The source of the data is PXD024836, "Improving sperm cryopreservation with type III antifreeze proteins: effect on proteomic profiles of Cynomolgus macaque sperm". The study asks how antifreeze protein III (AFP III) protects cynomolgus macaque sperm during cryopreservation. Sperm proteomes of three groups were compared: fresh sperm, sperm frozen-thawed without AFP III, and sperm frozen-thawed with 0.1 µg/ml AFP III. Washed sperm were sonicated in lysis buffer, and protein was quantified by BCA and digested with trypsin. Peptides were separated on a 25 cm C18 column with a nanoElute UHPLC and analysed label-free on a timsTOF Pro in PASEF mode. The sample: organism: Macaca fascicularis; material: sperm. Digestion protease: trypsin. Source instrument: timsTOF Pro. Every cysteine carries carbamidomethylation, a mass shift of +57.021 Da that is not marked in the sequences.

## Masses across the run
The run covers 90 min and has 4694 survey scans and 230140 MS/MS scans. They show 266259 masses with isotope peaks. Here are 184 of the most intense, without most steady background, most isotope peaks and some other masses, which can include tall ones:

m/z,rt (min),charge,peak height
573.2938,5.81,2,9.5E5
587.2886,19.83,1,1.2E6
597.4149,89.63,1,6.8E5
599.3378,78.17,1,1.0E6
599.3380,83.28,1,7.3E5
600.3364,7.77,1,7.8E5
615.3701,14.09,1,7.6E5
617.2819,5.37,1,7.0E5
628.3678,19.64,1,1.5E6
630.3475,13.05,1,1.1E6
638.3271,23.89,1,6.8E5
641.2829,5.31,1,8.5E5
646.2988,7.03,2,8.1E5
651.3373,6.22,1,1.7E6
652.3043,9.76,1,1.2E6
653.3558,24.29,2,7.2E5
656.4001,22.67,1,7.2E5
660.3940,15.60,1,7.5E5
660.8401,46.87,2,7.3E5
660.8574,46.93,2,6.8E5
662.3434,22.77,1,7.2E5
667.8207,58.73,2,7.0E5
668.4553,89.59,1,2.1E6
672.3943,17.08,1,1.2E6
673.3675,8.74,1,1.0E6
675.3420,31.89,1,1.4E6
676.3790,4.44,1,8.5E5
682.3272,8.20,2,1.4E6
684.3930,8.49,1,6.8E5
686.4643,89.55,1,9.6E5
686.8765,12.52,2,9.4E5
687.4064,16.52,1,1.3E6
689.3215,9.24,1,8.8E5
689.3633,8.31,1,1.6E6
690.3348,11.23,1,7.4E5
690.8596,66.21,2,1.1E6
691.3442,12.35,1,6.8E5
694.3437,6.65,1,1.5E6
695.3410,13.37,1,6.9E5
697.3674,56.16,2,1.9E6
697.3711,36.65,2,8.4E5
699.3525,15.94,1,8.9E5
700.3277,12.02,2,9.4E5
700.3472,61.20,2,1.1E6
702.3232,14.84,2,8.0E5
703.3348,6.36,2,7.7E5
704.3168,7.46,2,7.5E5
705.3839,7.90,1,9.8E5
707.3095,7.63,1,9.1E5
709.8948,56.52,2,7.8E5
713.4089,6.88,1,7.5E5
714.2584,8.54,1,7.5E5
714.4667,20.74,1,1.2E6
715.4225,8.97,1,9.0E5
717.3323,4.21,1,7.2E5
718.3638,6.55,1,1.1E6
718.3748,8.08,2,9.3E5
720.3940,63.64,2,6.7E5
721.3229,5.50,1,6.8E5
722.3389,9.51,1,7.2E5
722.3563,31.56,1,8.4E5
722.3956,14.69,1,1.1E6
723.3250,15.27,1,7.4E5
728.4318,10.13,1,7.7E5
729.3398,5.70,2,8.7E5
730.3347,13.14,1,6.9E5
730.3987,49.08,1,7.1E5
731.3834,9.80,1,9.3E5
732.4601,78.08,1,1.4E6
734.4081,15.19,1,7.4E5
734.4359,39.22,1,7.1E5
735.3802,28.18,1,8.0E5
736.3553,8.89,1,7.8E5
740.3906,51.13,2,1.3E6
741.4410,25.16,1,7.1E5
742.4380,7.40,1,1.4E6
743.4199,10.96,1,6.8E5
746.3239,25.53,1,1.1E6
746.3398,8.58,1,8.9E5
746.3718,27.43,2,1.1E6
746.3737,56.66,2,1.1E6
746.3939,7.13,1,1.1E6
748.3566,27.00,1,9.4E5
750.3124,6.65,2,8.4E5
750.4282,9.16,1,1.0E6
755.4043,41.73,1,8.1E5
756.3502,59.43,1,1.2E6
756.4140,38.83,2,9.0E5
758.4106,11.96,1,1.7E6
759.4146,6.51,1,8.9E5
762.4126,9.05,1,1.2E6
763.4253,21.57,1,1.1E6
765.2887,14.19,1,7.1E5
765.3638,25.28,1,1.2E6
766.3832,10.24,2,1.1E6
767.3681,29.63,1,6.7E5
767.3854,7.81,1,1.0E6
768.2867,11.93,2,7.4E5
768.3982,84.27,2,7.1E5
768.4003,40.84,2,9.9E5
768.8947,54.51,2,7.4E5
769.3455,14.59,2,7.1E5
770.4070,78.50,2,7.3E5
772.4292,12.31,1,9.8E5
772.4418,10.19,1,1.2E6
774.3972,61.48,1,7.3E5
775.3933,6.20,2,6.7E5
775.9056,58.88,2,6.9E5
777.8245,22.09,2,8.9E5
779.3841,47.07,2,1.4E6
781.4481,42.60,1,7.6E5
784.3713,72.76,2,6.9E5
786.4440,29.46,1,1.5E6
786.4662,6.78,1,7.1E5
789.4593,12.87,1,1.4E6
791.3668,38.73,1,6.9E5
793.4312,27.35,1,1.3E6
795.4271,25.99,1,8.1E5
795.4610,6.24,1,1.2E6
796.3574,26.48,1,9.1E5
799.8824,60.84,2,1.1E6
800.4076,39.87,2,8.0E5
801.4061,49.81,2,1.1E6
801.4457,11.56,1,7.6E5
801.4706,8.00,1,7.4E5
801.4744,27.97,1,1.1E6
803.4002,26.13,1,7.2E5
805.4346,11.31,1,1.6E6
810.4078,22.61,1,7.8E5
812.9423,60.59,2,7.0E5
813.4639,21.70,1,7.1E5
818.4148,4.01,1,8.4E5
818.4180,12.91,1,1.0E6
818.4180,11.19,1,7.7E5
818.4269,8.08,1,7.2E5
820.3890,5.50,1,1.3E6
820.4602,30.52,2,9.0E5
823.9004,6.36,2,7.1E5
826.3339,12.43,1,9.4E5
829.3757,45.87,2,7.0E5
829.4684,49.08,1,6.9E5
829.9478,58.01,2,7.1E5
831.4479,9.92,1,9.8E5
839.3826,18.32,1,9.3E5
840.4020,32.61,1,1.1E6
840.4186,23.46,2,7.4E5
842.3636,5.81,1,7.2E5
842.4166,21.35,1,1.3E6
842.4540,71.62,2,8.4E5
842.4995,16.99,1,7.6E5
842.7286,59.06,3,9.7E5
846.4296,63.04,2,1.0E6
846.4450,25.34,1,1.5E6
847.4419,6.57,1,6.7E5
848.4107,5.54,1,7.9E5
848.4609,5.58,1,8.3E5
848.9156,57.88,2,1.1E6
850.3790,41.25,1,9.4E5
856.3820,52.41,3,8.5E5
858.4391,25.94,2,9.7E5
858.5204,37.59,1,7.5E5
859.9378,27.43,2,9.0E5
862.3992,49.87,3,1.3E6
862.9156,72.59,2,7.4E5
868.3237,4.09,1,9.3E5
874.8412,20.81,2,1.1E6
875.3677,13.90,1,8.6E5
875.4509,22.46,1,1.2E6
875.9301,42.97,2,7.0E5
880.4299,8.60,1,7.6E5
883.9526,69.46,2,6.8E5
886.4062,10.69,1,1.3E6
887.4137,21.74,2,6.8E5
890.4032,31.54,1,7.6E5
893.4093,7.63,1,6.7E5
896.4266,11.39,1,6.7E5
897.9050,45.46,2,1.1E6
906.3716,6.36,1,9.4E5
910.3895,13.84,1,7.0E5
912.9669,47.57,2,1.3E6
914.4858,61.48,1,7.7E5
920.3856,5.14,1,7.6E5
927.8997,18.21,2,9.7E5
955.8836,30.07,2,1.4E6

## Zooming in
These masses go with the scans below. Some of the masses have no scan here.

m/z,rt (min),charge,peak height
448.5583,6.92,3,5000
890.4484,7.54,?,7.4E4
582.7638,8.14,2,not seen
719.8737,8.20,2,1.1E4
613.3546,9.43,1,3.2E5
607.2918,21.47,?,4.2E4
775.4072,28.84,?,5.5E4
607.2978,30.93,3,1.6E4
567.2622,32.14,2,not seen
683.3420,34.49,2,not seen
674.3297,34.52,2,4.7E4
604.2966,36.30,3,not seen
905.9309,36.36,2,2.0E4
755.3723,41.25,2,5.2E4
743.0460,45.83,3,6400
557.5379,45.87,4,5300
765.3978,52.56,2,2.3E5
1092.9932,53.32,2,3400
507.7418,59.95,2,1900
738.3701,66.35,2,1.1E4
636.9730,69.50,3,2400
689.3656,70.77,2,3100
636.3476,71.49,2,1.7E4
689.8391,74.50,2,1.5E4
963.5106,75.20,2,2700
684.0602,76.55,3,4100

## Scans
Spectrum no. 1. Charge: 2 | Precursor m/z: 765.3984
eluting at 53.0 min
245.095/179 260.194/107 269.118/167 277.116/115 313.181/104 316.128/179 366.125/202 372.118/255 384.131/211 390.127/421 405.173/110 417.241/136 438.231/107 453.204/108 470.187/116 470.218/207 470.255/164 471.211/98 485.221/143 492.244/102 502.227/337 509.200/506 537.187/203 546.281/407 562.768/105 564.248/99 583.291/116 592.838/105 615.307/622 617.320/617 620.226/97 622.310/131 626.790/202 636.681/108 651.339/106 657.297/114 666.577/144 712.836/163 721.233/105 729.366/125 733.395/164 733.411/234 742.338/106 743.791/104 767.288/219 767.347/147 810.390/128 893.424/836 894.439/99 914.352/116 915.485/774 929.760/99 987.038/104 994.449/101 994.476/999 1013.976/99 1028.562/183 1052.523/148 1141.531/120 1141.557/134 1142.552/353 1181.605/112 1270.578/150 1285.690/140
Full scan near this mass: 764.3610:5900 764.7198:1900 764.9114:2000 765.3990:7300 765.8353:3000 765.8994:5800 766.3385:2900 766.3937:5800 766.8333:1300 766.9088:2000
Fragment ions: none
Call: unidentified

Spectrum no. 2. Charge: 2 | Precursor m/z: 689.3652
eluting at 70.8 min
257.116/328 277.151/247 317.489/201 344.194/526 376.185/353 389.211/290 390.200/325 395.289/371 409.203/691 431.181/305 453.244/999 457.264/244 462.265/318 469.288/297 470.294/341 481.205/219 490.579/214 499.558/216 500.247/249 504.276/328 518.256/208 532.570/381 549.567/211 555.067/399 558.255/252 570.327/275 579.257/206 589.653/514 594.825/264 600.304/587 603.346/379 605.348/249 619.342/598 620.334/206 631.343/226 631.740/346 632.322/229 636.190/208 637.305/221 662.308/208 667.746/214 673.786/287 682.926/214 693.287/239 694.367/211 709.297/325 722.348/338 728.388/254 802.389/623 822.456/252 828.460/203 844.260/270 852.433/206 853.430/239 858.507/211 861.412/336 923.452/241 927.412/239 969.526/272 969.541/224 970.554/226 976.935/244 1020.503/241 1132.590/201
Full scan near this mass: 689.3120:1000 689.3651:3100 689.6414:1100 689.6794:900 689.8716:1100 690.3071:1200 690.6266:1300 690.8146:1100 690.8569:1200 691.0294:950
Fragment ions:
- 409.203: y3
- 619.342: y5
- 389.211: b3
- 518.256: b4
- 631.343: b5
- 969.541: b8
- 1132.590: b9
- 504.276: y4-H2O
- 500.247: b4-H2O
- 603.346: a5
Call: LFQELQPLYLN
Estimated confidence: favoured

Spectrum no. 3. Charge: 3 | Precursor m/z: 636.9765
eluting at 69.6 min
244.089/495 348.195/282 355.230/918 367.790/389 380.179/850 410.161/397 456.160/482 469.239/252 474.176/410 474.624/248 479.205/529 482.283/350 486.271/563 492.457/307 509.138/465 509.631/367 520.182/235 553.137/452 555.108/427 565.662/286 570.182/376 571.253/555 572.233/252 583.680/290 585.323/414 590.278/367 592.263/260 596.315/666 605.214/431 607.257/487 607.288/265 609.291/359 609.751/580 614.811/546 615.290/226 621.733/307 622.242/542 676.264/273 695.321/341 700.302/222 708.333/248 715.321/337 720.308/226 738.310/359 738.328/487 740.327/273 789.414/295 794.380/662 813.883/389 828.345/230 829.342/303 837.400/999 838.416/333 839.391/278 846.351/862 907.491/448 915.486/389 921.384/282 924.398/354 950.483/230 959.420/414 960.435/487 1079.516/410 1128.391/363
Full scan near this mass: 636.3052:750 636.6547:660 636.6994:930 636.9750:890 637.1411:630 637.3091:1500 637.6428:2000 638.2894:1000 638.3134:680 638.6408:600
Fragment ions:
- 607.288: y4
- 738.328: y5
- 837.400: y6
- 950.483: y7
- 596.315: y9++
- 474.176: b4
- 605.214: b5
- 846.351: b7
- 959.420: b8
- 720.308: y5-H2O
- 456.160: b4-H2O
- 828.345: b7-H2O
- 829.342: b7-NH3
- 355.230: int(LQL)
- 486.271: int(MLQL)
Call: ETQDMLQLLVMTK[+43.0058]CR
Estimated confidence: probable

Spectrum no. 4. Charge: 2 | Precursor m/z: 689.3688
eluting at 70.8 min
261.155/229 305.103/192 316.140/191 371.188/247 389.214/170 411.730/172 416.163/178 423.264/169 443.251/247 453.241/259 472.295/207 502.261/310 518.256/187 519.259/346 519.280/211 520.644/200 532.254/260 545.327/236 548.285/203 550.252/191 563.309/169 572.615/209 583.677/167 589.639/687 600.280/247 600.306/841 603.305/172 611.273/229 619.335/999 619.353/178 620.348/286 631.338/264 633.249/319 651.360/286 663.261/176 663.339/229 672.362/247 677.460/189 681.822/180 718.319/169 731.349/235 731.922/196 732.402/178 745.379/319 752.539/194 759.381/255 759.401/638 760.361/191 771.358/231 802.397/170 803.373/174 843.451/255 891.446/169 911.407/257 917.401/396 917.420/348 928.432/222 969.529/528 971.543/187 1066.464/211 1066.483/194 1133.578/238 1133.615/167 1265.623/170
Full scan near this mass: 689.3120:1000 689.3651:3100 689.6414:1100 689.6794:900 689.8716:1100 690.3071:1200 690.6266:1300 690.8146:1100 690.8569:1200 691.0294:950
Fragment ions:
- 619.335: y5
- 261.155: b2
- 389.214: b3
- 518.256: b4
- 631.338: b5
- 759.401: b6
- 969.529: b8
- 843.451: y7-NH3
Call: LFQELQPLYLN
Estimated confidence: favoured

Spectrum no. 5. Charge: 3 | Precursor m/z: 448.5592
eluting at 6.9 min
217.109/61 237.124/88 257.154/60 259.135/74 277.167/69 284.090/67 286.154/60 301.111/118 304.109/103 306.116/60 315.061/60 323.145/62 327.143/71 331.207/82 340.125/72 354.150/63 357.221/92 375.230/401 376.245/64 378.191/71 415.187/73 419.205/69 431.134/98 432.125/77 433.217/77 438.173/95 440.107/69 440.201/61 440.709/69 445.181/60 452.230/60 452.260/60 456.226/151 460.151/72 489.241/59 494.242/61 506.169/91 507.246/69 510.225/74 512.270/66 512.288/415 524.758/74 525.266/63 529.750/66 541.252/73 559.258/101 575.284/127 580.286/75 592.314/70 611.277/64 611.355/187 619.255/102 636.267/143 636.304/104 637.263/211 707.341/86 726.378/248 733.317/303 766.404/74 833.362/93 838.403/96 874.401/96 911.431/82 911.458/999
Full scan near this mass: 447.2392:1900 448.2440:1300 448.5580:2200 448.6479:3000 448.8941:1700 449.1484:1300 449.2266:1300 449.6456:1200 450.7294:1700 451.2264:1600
Fragment ions:
- 375.230: y3
- 512.288: y4
- 611.355: y5
- 726.378: y6
- 911.458: y8
- 524.758: y9++
- 575.284: y10++
- 433.217: b4
- 217.109: b4++
- 733.317: b7
- 259.135: y2-NH3
- 357.221: y3-H2O
- 419.205: y7-NH3++
- 301.111: int(GQD)
- 323.145: int(HGQ)
- 636.267: int(PTHGQD)
Call: PPTHGQDVHVTR
Estimated confidence: secure

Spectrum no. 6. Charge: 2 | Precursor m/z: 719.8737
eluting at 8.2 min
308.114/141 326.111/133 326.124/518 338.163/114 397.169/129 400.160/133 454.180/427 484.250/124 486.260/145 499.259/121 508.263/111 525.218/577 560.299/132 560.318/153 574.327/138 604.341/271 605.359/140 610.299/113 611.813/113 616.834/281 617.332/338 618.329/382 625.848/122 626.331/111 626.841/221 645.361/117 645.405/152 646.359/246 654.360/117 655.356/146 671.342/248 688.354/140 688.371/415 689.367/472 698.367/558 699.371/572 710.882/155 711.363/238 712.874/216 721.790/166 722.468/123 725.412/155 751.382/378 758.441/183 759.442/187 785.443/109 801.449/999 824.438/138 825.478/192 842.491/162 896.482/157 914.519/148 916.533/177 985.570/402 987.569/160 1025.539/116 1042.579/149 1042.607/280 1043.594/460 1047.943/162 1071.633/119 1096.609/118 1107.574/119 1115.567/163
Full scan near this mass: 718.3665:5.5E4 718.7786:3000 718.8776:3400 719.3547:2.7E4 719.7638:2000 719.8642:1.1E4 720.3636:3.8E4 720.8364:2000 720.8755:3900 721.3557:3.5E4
Fragment ions:
- 560.318: y6
- 617.332: y7
- 688.371: y8
- 801.449: y9
- 914.519: y10
- 985.570: y11
- 1042.607: y12
- 625.848: y14++
- 654.360: y15++
- 326.124: b3
- 397.169: b4
- 454.180: b5
- 525.218: b6
- 751.382: b8
- 1107.574: b12
- 486.260: y5-NH3
- 671.342: y8-NH3
- 1096.609: y13-NH3
- 308.114: b3-H2O
- 710.882: precursor-H2O++
- 711.363: precursor-NH3++
Call: MGHAGAIIAGGK[+43.0058]GGAK
Estimated confidence: probable

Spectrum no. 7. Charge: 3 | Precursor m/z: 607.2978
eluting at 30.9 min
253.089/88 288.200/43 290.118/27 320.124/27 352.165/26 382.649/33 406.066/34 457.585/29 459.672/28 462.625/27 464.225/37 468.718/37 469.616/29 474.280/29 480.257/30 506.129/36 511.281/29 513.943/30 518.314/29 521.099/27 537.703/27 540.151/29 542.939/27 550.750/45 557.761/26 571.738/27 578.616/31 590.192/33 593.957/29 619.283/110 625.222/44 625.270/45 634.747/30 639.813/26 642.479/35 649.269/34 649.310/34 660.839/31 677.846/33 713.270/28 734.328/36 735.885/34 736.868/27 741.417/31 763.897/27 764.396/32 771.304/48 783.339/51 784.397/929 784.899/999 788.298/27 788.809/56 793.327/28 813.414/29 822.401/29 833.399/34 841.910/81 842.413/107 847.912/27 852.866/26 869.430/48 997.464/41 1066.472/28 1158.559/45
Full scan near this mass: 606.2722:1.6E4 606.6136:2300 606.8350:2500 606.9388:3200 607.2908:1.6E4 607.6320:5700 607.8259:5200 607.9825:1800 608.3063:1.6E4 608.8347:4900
Fragment ions:
- 288.200: y2
- 474.280: y3
- 1158.559: y9
- 735.885: y12++
- 784.397: y13++
- 841.910: y14++
- 253.089: b2
- 625.270: b11++
- 649.310: y10-NH3++
- 833.399: y14-NH3++
- 550.750: b10-H2O++
- 784.899: y13++ isotope
- 842.413: y14++ isotope
Call: HDPGVRPEETMPWIR
Estimated confidence: uncertain

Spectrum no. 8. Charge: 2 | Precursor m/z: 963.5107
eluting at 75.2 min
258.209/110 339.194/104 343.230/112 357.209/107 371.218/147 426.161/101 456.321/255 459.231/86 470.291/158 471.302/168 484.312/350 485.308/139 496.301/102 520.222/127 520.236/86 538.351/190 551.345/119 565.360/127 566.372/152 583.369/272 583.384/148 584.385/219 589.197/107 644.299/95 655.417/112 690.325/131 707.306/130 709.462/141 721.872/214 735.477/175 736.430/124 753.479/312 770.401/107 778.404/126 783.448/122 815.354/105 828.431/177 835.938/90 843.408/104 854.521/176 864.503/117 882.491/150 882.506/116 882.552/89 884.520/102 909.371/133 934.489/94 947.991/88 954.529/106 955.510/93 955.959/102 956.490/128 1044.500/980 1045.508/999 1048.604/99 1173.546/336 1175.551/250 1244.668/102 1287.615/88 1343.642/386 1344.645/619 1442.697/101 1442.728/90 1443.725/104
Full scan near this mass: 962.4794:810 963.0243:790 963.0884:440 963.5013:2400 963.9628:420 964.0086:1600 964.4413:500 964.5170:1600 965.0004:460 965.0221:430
Fragment ions:
- 520.236: y4
- 1044.500: y9
- 1173.546: y10
- 1343.642: y12
- 1442.728: y13
- 721.872: y13++
- 778.404: y14++
- 484.312: b5
- 583.384: b6
- 753.479: b8
- 565.360: b6-H2O
- 735.477: b8-H2O
- 864.503: b9-H2O
- 954.529: precursor-H2O++
- 1045.508: y9 isotope
- 1344.645: y12 isotope
- 1443.725: y13 isotope
Call: ASVLLVGLEPGLAWDETR
Estimated confidence: probable

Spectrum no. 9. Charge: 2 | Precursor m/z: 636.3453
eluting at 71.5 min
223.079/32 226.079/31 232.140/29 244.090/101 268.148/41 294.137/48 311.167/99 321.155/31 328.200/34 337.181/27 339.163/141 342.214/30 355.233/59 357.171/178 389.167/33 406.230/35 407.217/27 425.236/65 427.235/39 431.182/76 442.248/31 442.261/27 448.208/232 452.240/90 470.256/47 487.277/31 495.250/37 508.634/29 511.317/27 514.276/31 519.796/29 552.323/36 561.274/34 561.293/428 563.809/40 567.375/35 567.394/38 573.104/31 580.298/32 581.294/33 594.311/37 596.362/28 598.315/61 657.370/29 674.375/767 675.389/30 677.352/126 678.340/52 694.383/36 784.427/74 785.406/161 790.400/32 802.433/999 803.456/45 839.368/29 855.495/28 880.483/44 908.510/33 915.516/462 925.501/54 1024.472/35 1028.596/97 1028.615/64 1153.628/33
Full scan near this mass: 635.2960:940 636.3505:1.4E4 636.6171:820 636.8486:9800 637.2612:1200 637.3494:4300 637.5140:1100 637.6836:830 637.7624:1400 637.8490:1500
Fragment ions:
- 232.140: y2
- 448.208: y4
- 561.293: y5
- 674.375: y6
- 802.433: y7
- 915.516: y8
- 1028.596: y9
- 244.090: b2
- 357.171: b3
- 470.256: b4
- 598.315: b5
- 431.182: y4-NH3
- 784.427: y7-H2O
- 785.406: y7-NH3
- 226.079: b2-H2O
- 339.163: b3-H2O
- 452.240: b4-H2O
- 580.298: b5-H2O
- 581.294: b5-NH3
- 908.510: b8-NH3
- 442.261: a4
Call: ENLLQLLTDGR
Estimated confidence: secure

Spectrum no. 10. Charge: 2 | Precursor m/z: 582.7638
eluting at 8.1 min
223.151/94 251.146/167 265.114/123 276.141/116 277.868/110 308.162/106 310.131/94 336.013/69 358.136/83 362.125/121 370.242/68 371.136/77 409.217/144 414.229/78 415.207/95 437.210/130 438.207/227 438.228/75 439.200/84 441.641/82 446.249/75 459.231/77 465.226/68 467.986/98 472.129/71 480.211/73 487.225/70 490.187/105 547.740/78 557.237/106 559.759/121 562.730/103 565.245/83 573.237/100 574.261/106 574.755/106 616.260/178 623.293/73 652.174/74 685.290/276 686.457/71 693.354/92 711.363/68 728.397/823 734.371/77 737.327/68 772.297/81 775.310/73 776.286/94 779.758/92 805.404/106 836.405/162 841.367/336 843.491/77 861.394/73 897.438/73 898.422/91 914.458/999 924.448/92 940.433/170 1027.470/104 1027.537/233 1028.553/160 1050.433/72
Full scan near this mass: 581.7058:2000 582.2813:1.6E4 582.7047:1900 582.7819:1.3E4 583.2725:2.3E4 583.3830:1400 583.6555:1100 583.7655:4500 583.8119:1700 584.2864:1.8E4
Fragment ions:
- 841.367: y6
- 940.433: y7
- 1027.470: y8
- 487.225: b4
- 616.260: b5
- 459.231: a4
Call: HSVYECIEK
Estimated confidence: probable

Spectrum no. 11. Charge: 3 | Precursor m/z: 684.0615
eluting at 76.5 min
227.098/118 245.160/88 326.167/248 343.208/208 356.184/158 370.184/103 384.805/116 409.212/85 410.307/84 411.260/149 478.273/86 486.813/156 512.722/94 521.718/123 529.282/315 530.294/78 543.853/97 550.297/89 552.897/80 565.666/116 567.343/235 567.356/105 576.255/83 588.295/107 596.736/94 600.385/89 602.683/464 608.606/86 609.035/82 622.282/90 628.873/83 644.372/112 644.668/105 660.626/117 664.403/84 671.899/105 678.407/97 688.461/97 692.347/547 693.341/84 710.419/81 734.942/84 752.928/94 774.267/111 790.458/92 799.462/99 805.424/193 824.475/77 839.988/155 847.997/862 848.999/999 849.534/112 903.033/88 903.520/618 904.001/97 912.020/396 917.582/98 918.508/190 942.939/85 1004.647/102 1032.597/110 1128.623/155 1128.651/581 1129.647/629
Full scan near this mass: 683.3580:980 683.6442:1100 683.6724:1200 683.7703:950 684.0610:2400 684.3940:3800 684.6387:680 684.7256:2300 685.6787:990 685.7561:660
Fragment ions:
- 343.208: y3
- 529.282: y4
- 692.347: y5
- 805.424: y6
- 918.508: y7
- 1128.651: y9
- 628.873: y10++
- 734.942: y12++
- 799.462: y13++
- 847.997: y14++
- 565.666: y14+++
- 912.020: y15++
- 356.184: b3
- 790.458: y13-H2O++
- 903.033: y15-H2O++
- 903.520: y15-NH3++
- 752.928: b13-NH3++
- 326.167: int(PEV)
- 567.343: int(PEVLK)
- 1129.647: y9 isotope
Call: NIQPEVLKPLLLYWAPR
Estimated confidence: secure

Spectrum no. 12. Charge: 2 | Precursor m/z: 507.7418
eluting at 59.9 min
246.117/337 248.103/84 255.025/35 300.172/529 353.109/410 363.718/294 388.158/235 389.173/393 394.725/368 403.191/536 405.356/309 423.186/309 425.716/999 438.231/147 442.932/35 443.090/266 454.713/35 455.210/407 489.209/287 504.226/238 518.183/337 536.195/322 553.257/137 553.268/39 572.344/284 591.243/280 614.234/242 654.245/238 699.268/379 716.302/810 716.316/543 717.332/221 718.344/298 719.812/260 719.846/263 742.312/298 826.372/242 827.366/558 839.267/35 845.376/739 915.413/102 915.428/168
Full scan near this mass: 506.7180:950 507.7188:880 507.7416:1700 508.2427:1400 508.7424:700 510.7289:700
Fragment ions:
- 438.231: y4
- 553.257: y5
- 716.316: y6
- 915.428: y8
- 826.372: y7-H2O
- 827.366: y7-NH3
Call: VAQYDGAYK
Estimated confidence: probable

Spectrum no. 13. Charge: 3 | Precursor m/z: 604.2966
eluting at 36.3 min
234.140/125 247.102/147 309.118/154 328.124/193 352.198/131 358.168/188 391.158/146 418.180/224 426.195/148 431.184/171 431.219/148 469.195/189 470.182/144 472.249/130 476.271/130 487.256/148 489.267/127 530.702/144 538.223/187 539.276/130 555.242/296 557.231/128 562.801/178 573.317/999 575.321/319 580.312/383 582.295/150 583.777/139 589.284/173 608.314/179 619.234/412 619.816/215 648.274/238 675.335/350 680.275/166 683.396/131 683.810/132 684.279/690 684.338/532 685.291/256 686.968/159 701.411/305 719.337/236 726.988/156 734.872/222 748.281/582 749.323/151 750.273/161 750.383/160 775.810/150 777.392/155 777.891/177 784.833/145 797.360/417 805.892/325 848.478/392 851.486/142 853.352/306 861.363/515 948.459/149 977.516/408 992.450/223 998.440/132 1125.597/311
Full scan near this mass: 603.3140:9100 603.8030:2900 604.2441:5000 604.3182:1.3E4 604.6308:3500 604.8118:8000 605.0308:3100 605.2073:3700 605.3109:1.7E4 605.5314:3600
Fragment ions:
- 234.140: y2
- 476.271: y4
- 573.317: y5
- 701.411: y6
- 848.478: y7
- 977.516: y8
- 489.267: y8++
- 562.801: y9++
- 619.816: y10++
- 684.338: y11++
- 777.392: y13++
- 805.892: y14++
- 683.396: y6-H2O
- 675.335: y11-H2O++
- 426.195: b5-H2O
- 555.242: b6-H2O
- 391.158: int(ENF)
- 538.223: int(NFEF)
- 777.891: y13++ isotope
Call: EAGSVENFEFKPELSK
Estimated confidence: secure

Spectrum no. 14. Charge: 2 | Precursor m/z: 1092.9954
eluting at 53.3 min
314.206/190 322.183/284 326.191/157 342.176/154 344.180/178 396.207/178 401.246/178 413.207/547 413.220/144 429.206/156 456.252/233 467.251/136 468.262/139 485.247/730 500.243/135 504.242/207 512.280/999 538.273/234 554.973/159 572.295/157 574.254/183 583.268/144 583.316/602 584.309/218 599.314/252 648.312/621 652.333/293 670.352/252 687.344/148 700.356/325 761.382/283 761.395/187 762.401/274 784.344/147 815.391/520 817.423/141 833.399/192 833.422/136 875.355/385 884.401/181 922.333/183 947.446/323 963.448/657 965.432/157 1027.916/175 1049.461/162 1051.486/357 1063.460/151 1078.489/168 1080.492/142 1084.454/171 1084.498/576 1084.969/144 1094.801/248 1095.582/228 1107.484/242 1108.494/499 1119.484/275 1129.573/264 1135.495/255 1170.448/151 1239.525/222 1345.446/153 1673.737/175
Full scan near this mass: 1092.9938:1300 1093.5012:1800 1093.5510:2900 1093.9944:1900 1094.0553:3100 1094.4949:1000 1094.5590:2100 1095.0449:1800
Fragment ions:
- 322.183: y2
- 485.247: y3
- 648.312: y4
- 761.395: y5
- 963.448: y7
- 1673.737: y14
- 342.176: b4
- 413.220: b5
- 512.280: b6
- 583.316: b7
- 670.352: b8
- 833.422: b9
- 947.446: b10
- 1078.489: b11
- 652.333: b8-H2O
- 815.391: b9-H2O
- 1084.498: precursor-NH3++
Call: AAQAAVASYNMGSDSLYYFR
Estimated confidence: secure

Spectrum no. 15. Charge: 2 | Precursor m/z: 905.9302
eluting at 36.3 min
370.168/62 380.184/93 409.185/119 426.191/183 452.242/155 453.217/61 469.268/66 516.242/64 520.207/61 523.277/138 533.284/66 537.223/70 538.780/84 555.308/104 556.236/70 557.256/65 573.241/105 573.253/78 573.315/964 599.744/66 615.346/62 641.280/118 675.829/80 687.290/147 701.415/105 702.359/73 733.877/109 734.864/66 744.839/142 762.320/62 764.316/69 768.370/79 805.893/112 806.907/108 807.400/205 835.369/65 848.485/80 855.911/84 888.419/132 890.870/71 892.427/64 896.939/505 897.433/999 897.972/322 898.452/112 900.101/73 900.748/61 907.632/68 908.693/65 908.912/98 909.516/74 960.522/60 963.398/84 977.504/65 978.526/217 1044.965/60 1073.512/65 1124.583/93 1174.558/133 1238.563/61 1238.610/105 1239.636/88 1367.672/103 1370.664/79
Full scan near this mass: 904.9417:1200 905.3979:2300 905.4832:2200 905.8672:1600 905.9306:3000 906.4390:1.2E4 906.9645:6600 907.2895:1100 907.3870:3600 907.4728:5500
The same neutral mass as scan 13, in a different charge state and at about the same time. The peaks in common include that scan's y5, y6, y7 and y14++.
Fragment ions:
- 573.315: y5
- 701.415: y6
- 848.485: y7
- 1124.583: y9
- 1367.672: y11
- 733.877: y12++
- 805.893: y14++
- 573.253: b6
- 687.290: b7
- 963.398: b9
- 1238.563: b11
- 555.308: y5-H2O
- 675.829: y11-NH3++
- 426.191: b5-H2O
- 896.939: precursor-H2O++
- 897.433: precursor-NH3++
Call: EAGSVENFEFKPELSK
Estimated confidence: probable

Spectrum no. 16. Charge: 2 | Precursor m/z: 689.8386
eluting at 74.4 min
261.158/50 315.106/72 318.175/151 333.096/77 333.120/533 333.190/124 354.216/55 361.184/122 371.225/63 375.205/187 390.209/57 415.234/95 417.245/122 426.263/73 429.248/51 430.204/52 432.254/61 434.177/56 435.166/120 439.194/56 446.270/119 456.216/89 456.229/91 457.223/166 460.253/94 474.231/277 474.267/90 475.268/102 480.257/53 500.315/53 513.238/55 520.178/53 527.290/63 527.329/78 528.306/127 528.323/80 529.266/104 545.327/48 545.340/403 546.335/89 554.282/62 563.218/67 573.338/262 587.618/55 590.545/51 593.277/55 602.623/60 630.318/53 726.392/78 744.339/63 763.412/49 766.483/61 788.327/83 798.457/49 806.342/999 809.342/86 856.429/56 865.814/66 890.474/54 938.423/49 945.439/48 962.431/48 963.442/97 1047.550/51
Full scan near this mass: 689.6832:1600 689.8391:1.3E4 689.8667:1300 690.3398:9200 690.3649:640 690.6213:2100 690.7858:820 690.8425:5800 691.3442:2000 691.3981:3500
Fragment ions:
- 333.120: y3
- 806.342: y8
- 962.431: y10
- 417.245: b4
- 474.267: b5
- 573.338: b6
- 563.218: y5-H2O
- 788.327: y8-H2O
- 446.270: a5
- 545.340: a6
- 474.231: int(PGAFT)
Call: GVLFGVPGAFTPGC
Estimated confidence: probable

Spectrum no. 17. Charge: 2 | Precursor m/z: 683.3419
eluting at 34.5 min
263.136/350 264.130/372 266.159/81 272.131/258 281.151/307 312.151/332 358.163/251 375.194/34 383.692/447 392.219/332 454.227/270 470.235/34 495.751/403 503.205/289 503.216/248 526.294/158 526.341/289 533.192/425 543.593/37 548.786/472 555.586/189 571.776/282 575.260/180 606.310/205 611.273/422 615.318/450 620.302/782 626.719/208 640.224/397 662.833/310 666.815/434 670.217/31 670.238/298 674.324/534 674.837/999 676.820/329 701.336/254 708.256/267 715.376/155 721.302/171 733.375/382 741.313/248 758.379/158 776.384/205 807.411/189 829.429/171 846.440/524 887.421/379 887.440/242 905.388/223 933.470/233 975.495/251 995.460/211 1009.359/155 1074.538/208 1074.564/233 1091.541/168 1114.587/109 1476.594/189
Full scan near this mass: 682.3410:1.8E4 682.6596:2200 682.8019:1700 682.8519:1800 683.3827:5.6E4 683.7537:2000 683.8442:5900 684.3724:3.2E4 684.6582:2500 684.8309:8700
Fragment ions:
- 733.375: y6
- 846.440: y7
- 975.495: y8
- 1074.564: y9
- 1091.541: b9
- 715.376: y6-H2O
- 829.429: y7-NH3
- 503.216: b4-NH3
- 615.318: b5-H2O
- 264.130: a2
- 674.837: precursor-NH3++
- 358.163: int(DLE)
Call: QYVELTDLEQK
Estimated confidence: secure

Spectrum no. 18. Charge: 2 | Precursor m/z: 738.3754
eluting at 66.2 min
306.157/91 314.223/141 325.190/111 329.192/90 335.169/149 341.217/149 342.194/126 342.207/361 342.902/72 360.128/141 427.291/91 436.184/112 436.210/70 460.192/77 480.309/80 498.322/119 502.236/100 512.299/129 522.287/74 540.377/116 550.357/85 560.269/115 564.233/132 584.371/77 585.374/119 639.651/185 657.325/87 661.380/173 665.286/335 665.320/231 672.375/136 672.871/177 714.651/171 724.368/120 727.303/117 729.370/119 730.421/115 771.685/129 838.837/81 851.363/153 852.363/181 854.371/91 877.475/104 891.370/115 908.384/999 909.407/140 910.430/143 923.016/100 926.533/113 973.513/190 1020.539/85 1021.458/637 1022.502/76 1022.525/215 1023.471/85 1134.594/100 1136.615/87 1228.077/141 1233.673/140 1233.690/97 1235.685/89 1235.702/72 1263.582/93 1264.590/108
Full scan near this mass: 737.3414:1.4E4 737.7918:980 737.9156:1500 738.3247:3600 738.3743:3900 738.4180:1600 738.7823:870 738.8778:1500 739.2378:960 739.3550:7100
Fragment ions:
- 306.157: y2
- 564.233: y4
- 665.286: y5
- 851.363: y6
- 908.384: y7
- 1021.458: y8
- 1263.582: y10
- 342.207: b3
- 891.370: y7-NH3
- 502.236: y8-H2O++
- 550.357: b5-H2O
- 729.370: precursor-H2O++
- 1264.590: y10 isotope
Call: LVELLGWTEEMR
Estimated confidence: secure

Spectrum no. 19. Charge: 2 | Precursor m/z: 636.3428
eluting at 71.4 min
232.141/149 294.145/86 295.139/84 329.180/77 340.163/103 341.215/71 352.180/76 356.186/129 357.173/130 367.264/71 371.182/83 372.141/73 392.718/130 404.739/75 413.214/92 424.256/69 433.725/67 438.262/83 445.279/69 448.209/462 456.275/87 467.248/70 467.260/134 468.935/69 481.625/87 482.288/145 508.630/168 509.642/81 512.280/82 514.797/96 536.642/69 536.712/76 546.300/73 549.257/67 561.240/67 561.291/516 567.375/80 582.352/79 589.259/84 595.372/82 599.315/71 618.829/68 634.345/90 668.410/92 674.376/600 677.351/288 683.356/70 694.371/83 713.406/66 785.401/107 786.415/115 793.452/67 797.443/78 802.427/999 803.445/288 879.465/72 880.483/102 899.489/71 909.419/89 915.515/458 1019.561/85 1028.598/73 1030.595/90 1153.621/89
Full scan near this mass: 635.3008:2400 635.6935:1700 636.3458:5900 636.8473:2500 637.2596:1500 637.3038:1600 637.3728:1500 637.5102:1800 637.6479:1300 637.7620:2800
The same precursor as scan 9 and at about the same time. The peaks in common include that scan's b3, y4, y5, y6, y7, y8 and y9.
Fragment ions:
- 448.209: y4
- 561.291: y5
- 674.376: y6
- 802.427: y7
- 915.515: y8
- 1028.598: y9
- 514.797: y9++
- 357.173: b3
- 785.401: y7-NH3
- 392.718: y7-H2O++
- 694.371: b6-NH3
- 329.180: a3
- 341.215: int(NLL)
- 456.275: int(QLLT)
Call: ENLLQLLTDGR
Estimated confidence: secure

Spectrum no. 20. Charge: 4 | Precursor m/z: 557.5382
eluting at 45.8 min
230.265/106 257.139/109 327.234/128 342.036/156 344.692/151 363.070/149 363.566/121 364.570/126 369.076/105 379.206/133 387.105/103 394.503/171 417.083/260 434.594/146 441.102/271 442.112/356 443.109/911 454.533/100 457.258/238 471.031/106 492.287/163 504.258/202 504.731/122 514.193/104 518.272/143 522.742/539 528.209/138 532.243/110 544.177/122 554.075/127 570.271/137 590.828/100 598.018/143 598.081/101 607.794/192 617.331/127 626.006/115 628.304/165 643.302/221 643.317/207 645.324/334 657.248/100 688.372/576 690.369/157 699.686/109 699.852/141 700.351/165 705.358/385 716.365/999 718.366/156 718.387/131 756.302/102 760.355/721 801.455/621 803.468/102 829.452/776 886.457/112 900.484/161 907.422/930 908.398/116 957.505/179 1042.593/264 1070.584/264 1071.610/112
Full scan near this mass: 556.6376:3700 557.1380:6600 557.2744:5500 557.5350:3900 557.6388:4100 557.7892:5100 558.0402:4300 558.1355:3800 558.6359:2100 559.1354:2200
Fragment ions:
- 645.324: y5
- 760.355: y6
- 907.422: y7
- 522.742: y8++
- 607.794: y10++
- 643.317: y11++
- 699.852: y12++
- 886.457: y15++
- 705.358: y18+++
- 716.365: b6
- 829.452: b7
- 1070.584: b10
- 628.304: y5-NH3
- 570.271: y9-H2O++
- 688.372: a6
- 801.455: a7
- 1042.593: a10
- 379.206: int(AGLH)
- 532.243: int(DRPY)
- 700.351: y12++ isotope
Call: LADRPYIIAGLHFDQEVNR
Estimated confidence: secure

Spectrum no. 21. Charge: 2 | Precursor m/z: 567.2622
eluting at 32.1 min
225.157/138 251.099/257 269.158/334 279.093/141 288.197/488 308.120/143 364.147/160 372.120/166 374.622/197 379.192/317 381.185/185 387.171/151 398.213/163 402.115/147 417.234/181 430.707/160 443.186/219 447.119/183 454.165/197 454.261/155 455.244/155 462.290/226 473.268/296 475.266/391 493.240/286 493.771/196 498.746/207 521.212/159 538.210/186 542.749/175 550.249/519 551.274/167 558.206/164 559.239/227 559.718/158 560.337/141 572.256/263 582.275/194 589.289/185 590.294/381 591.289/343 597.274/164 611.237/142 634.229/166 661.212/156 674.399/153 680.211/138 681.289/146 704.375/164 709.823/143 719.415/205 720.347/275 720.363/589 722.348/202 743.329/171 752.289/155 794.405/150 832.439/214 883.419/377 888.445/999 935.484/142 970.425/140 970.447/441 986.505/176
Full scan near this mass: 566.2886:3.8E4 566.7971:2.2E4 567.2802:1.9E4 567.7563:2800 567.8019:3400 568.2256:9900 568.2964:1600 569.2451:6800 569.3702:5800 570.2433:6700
Fragment ions:
- 493.240: y4
- 550.249: y5
- 720.363: y7
- 883.419: y8
- 970.447: y9
- 251.099: b2
Call: YSYGLGSCVK
Estimated confidence: probable

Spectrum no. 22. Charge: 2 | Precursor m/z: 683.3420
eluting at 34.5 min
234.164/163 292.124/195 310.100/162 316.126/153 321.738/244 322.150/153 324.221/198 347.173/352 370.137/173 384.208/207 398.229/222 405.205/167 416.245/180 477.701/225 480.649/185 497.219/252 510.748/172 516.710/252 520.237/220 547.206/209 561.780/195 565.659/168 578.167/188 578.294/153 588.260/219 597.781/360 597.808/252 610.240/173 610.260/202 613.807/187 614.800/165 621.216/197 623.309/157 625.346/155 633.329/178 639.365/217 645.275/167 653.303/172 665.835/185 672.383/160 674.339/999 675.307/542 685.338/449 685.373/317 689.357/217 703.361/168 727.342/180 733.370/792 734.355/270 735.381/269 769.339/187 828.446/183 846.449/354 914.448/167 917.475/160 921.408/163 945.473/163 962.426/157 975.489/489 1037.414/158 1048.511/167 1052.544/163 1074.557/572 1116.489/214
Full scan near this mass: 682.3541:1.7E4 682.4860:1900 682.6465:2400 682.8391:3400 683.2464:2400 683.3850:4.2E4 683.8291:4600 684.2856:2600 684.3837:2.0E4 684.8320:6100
The same precursor as scan 17 and at about the same time. Shared peaks include that scan's y6, y7, y8 and y9.
Fragment ions:
- 733.370: y6
- 846.449: y7
- 975.489: y8
- 1074.557: y9
- 292.124: b2
- 520.237: b4
- 633.329: b5
- 734.355: b6
- 828.446: y7-H2O
- 674.339: precursor-H2O++
Call: QYVELTDLEQK
Estimated confidence: probable

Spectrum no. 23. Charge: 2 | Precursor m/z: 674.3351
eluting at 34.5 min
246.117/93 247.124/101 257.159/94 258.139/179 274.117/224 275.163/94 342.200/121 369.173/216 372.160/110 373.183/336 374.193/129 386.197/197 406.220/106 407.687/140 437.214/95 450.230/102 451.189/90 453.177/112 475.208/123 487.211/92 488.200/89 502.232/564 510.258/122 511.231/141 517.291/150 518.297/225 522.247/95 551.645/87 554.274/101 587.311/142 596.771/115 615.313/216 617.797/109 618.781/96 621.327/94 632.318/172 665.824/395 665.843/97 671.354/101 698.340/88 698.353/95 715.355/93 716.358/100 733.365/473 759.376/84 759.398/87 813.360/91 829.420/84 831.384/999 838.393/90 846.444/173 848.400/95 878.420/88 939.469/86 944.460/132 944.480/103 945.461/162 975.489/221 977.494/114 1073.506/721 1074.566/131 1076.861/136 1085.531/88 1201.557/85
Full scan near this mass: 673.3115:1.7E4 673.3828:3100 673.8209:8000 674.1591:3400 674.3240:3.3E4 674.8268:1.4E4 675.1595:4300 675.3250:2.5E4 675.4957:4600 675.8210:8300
Fragment ions: none
Call: no reliable match

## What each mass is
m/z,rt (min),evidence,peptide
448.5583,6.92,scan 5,PPTHGQDVHVTR
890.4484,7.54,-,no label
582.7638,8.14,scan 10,HSVYECIEK
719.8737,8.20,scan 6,MGHAGAIIAGGK[+43.0058]GGAK
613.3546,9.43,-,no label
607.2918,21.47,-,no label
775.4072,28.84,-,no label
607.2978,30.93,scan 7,HDPGVRPEETMPWIR (uncertain)
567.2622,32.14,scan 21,YSYGLGSCVK
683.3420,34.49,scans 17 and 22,QYVELTDLEQK
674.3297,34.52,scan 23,no label
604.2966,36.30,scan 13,EAGSVENFEFKPELSK
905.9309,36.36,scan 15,EAGSVENFEFKPELSK
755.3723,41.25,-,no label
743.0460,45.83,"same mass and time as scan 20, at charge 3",LADRPYIIAGLHFDQEVNR
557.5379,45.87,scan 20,LADRPYIIAGLHFDQEVNR
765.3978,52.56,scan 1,no label
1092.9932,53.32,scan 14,AAQAAVASYNMGSDSLYYFR
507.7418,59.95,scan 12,VAQYDGAYK
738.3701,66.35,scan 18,LVELLGWTEEMR
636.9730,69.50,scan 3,ETQDMLQLLVMTK[+43.0058]CR
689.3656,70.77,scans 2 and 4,LFQELQPLYLN (uncertain)
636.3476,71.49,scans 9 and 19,ENLLQLLTDGR
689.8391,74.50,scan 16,GVLFGVPGAFTPGC
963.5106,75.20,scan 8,ASVLLVGLEPGLAWDETR
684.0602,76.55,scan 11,NIQPEVLKPLLLYWAPR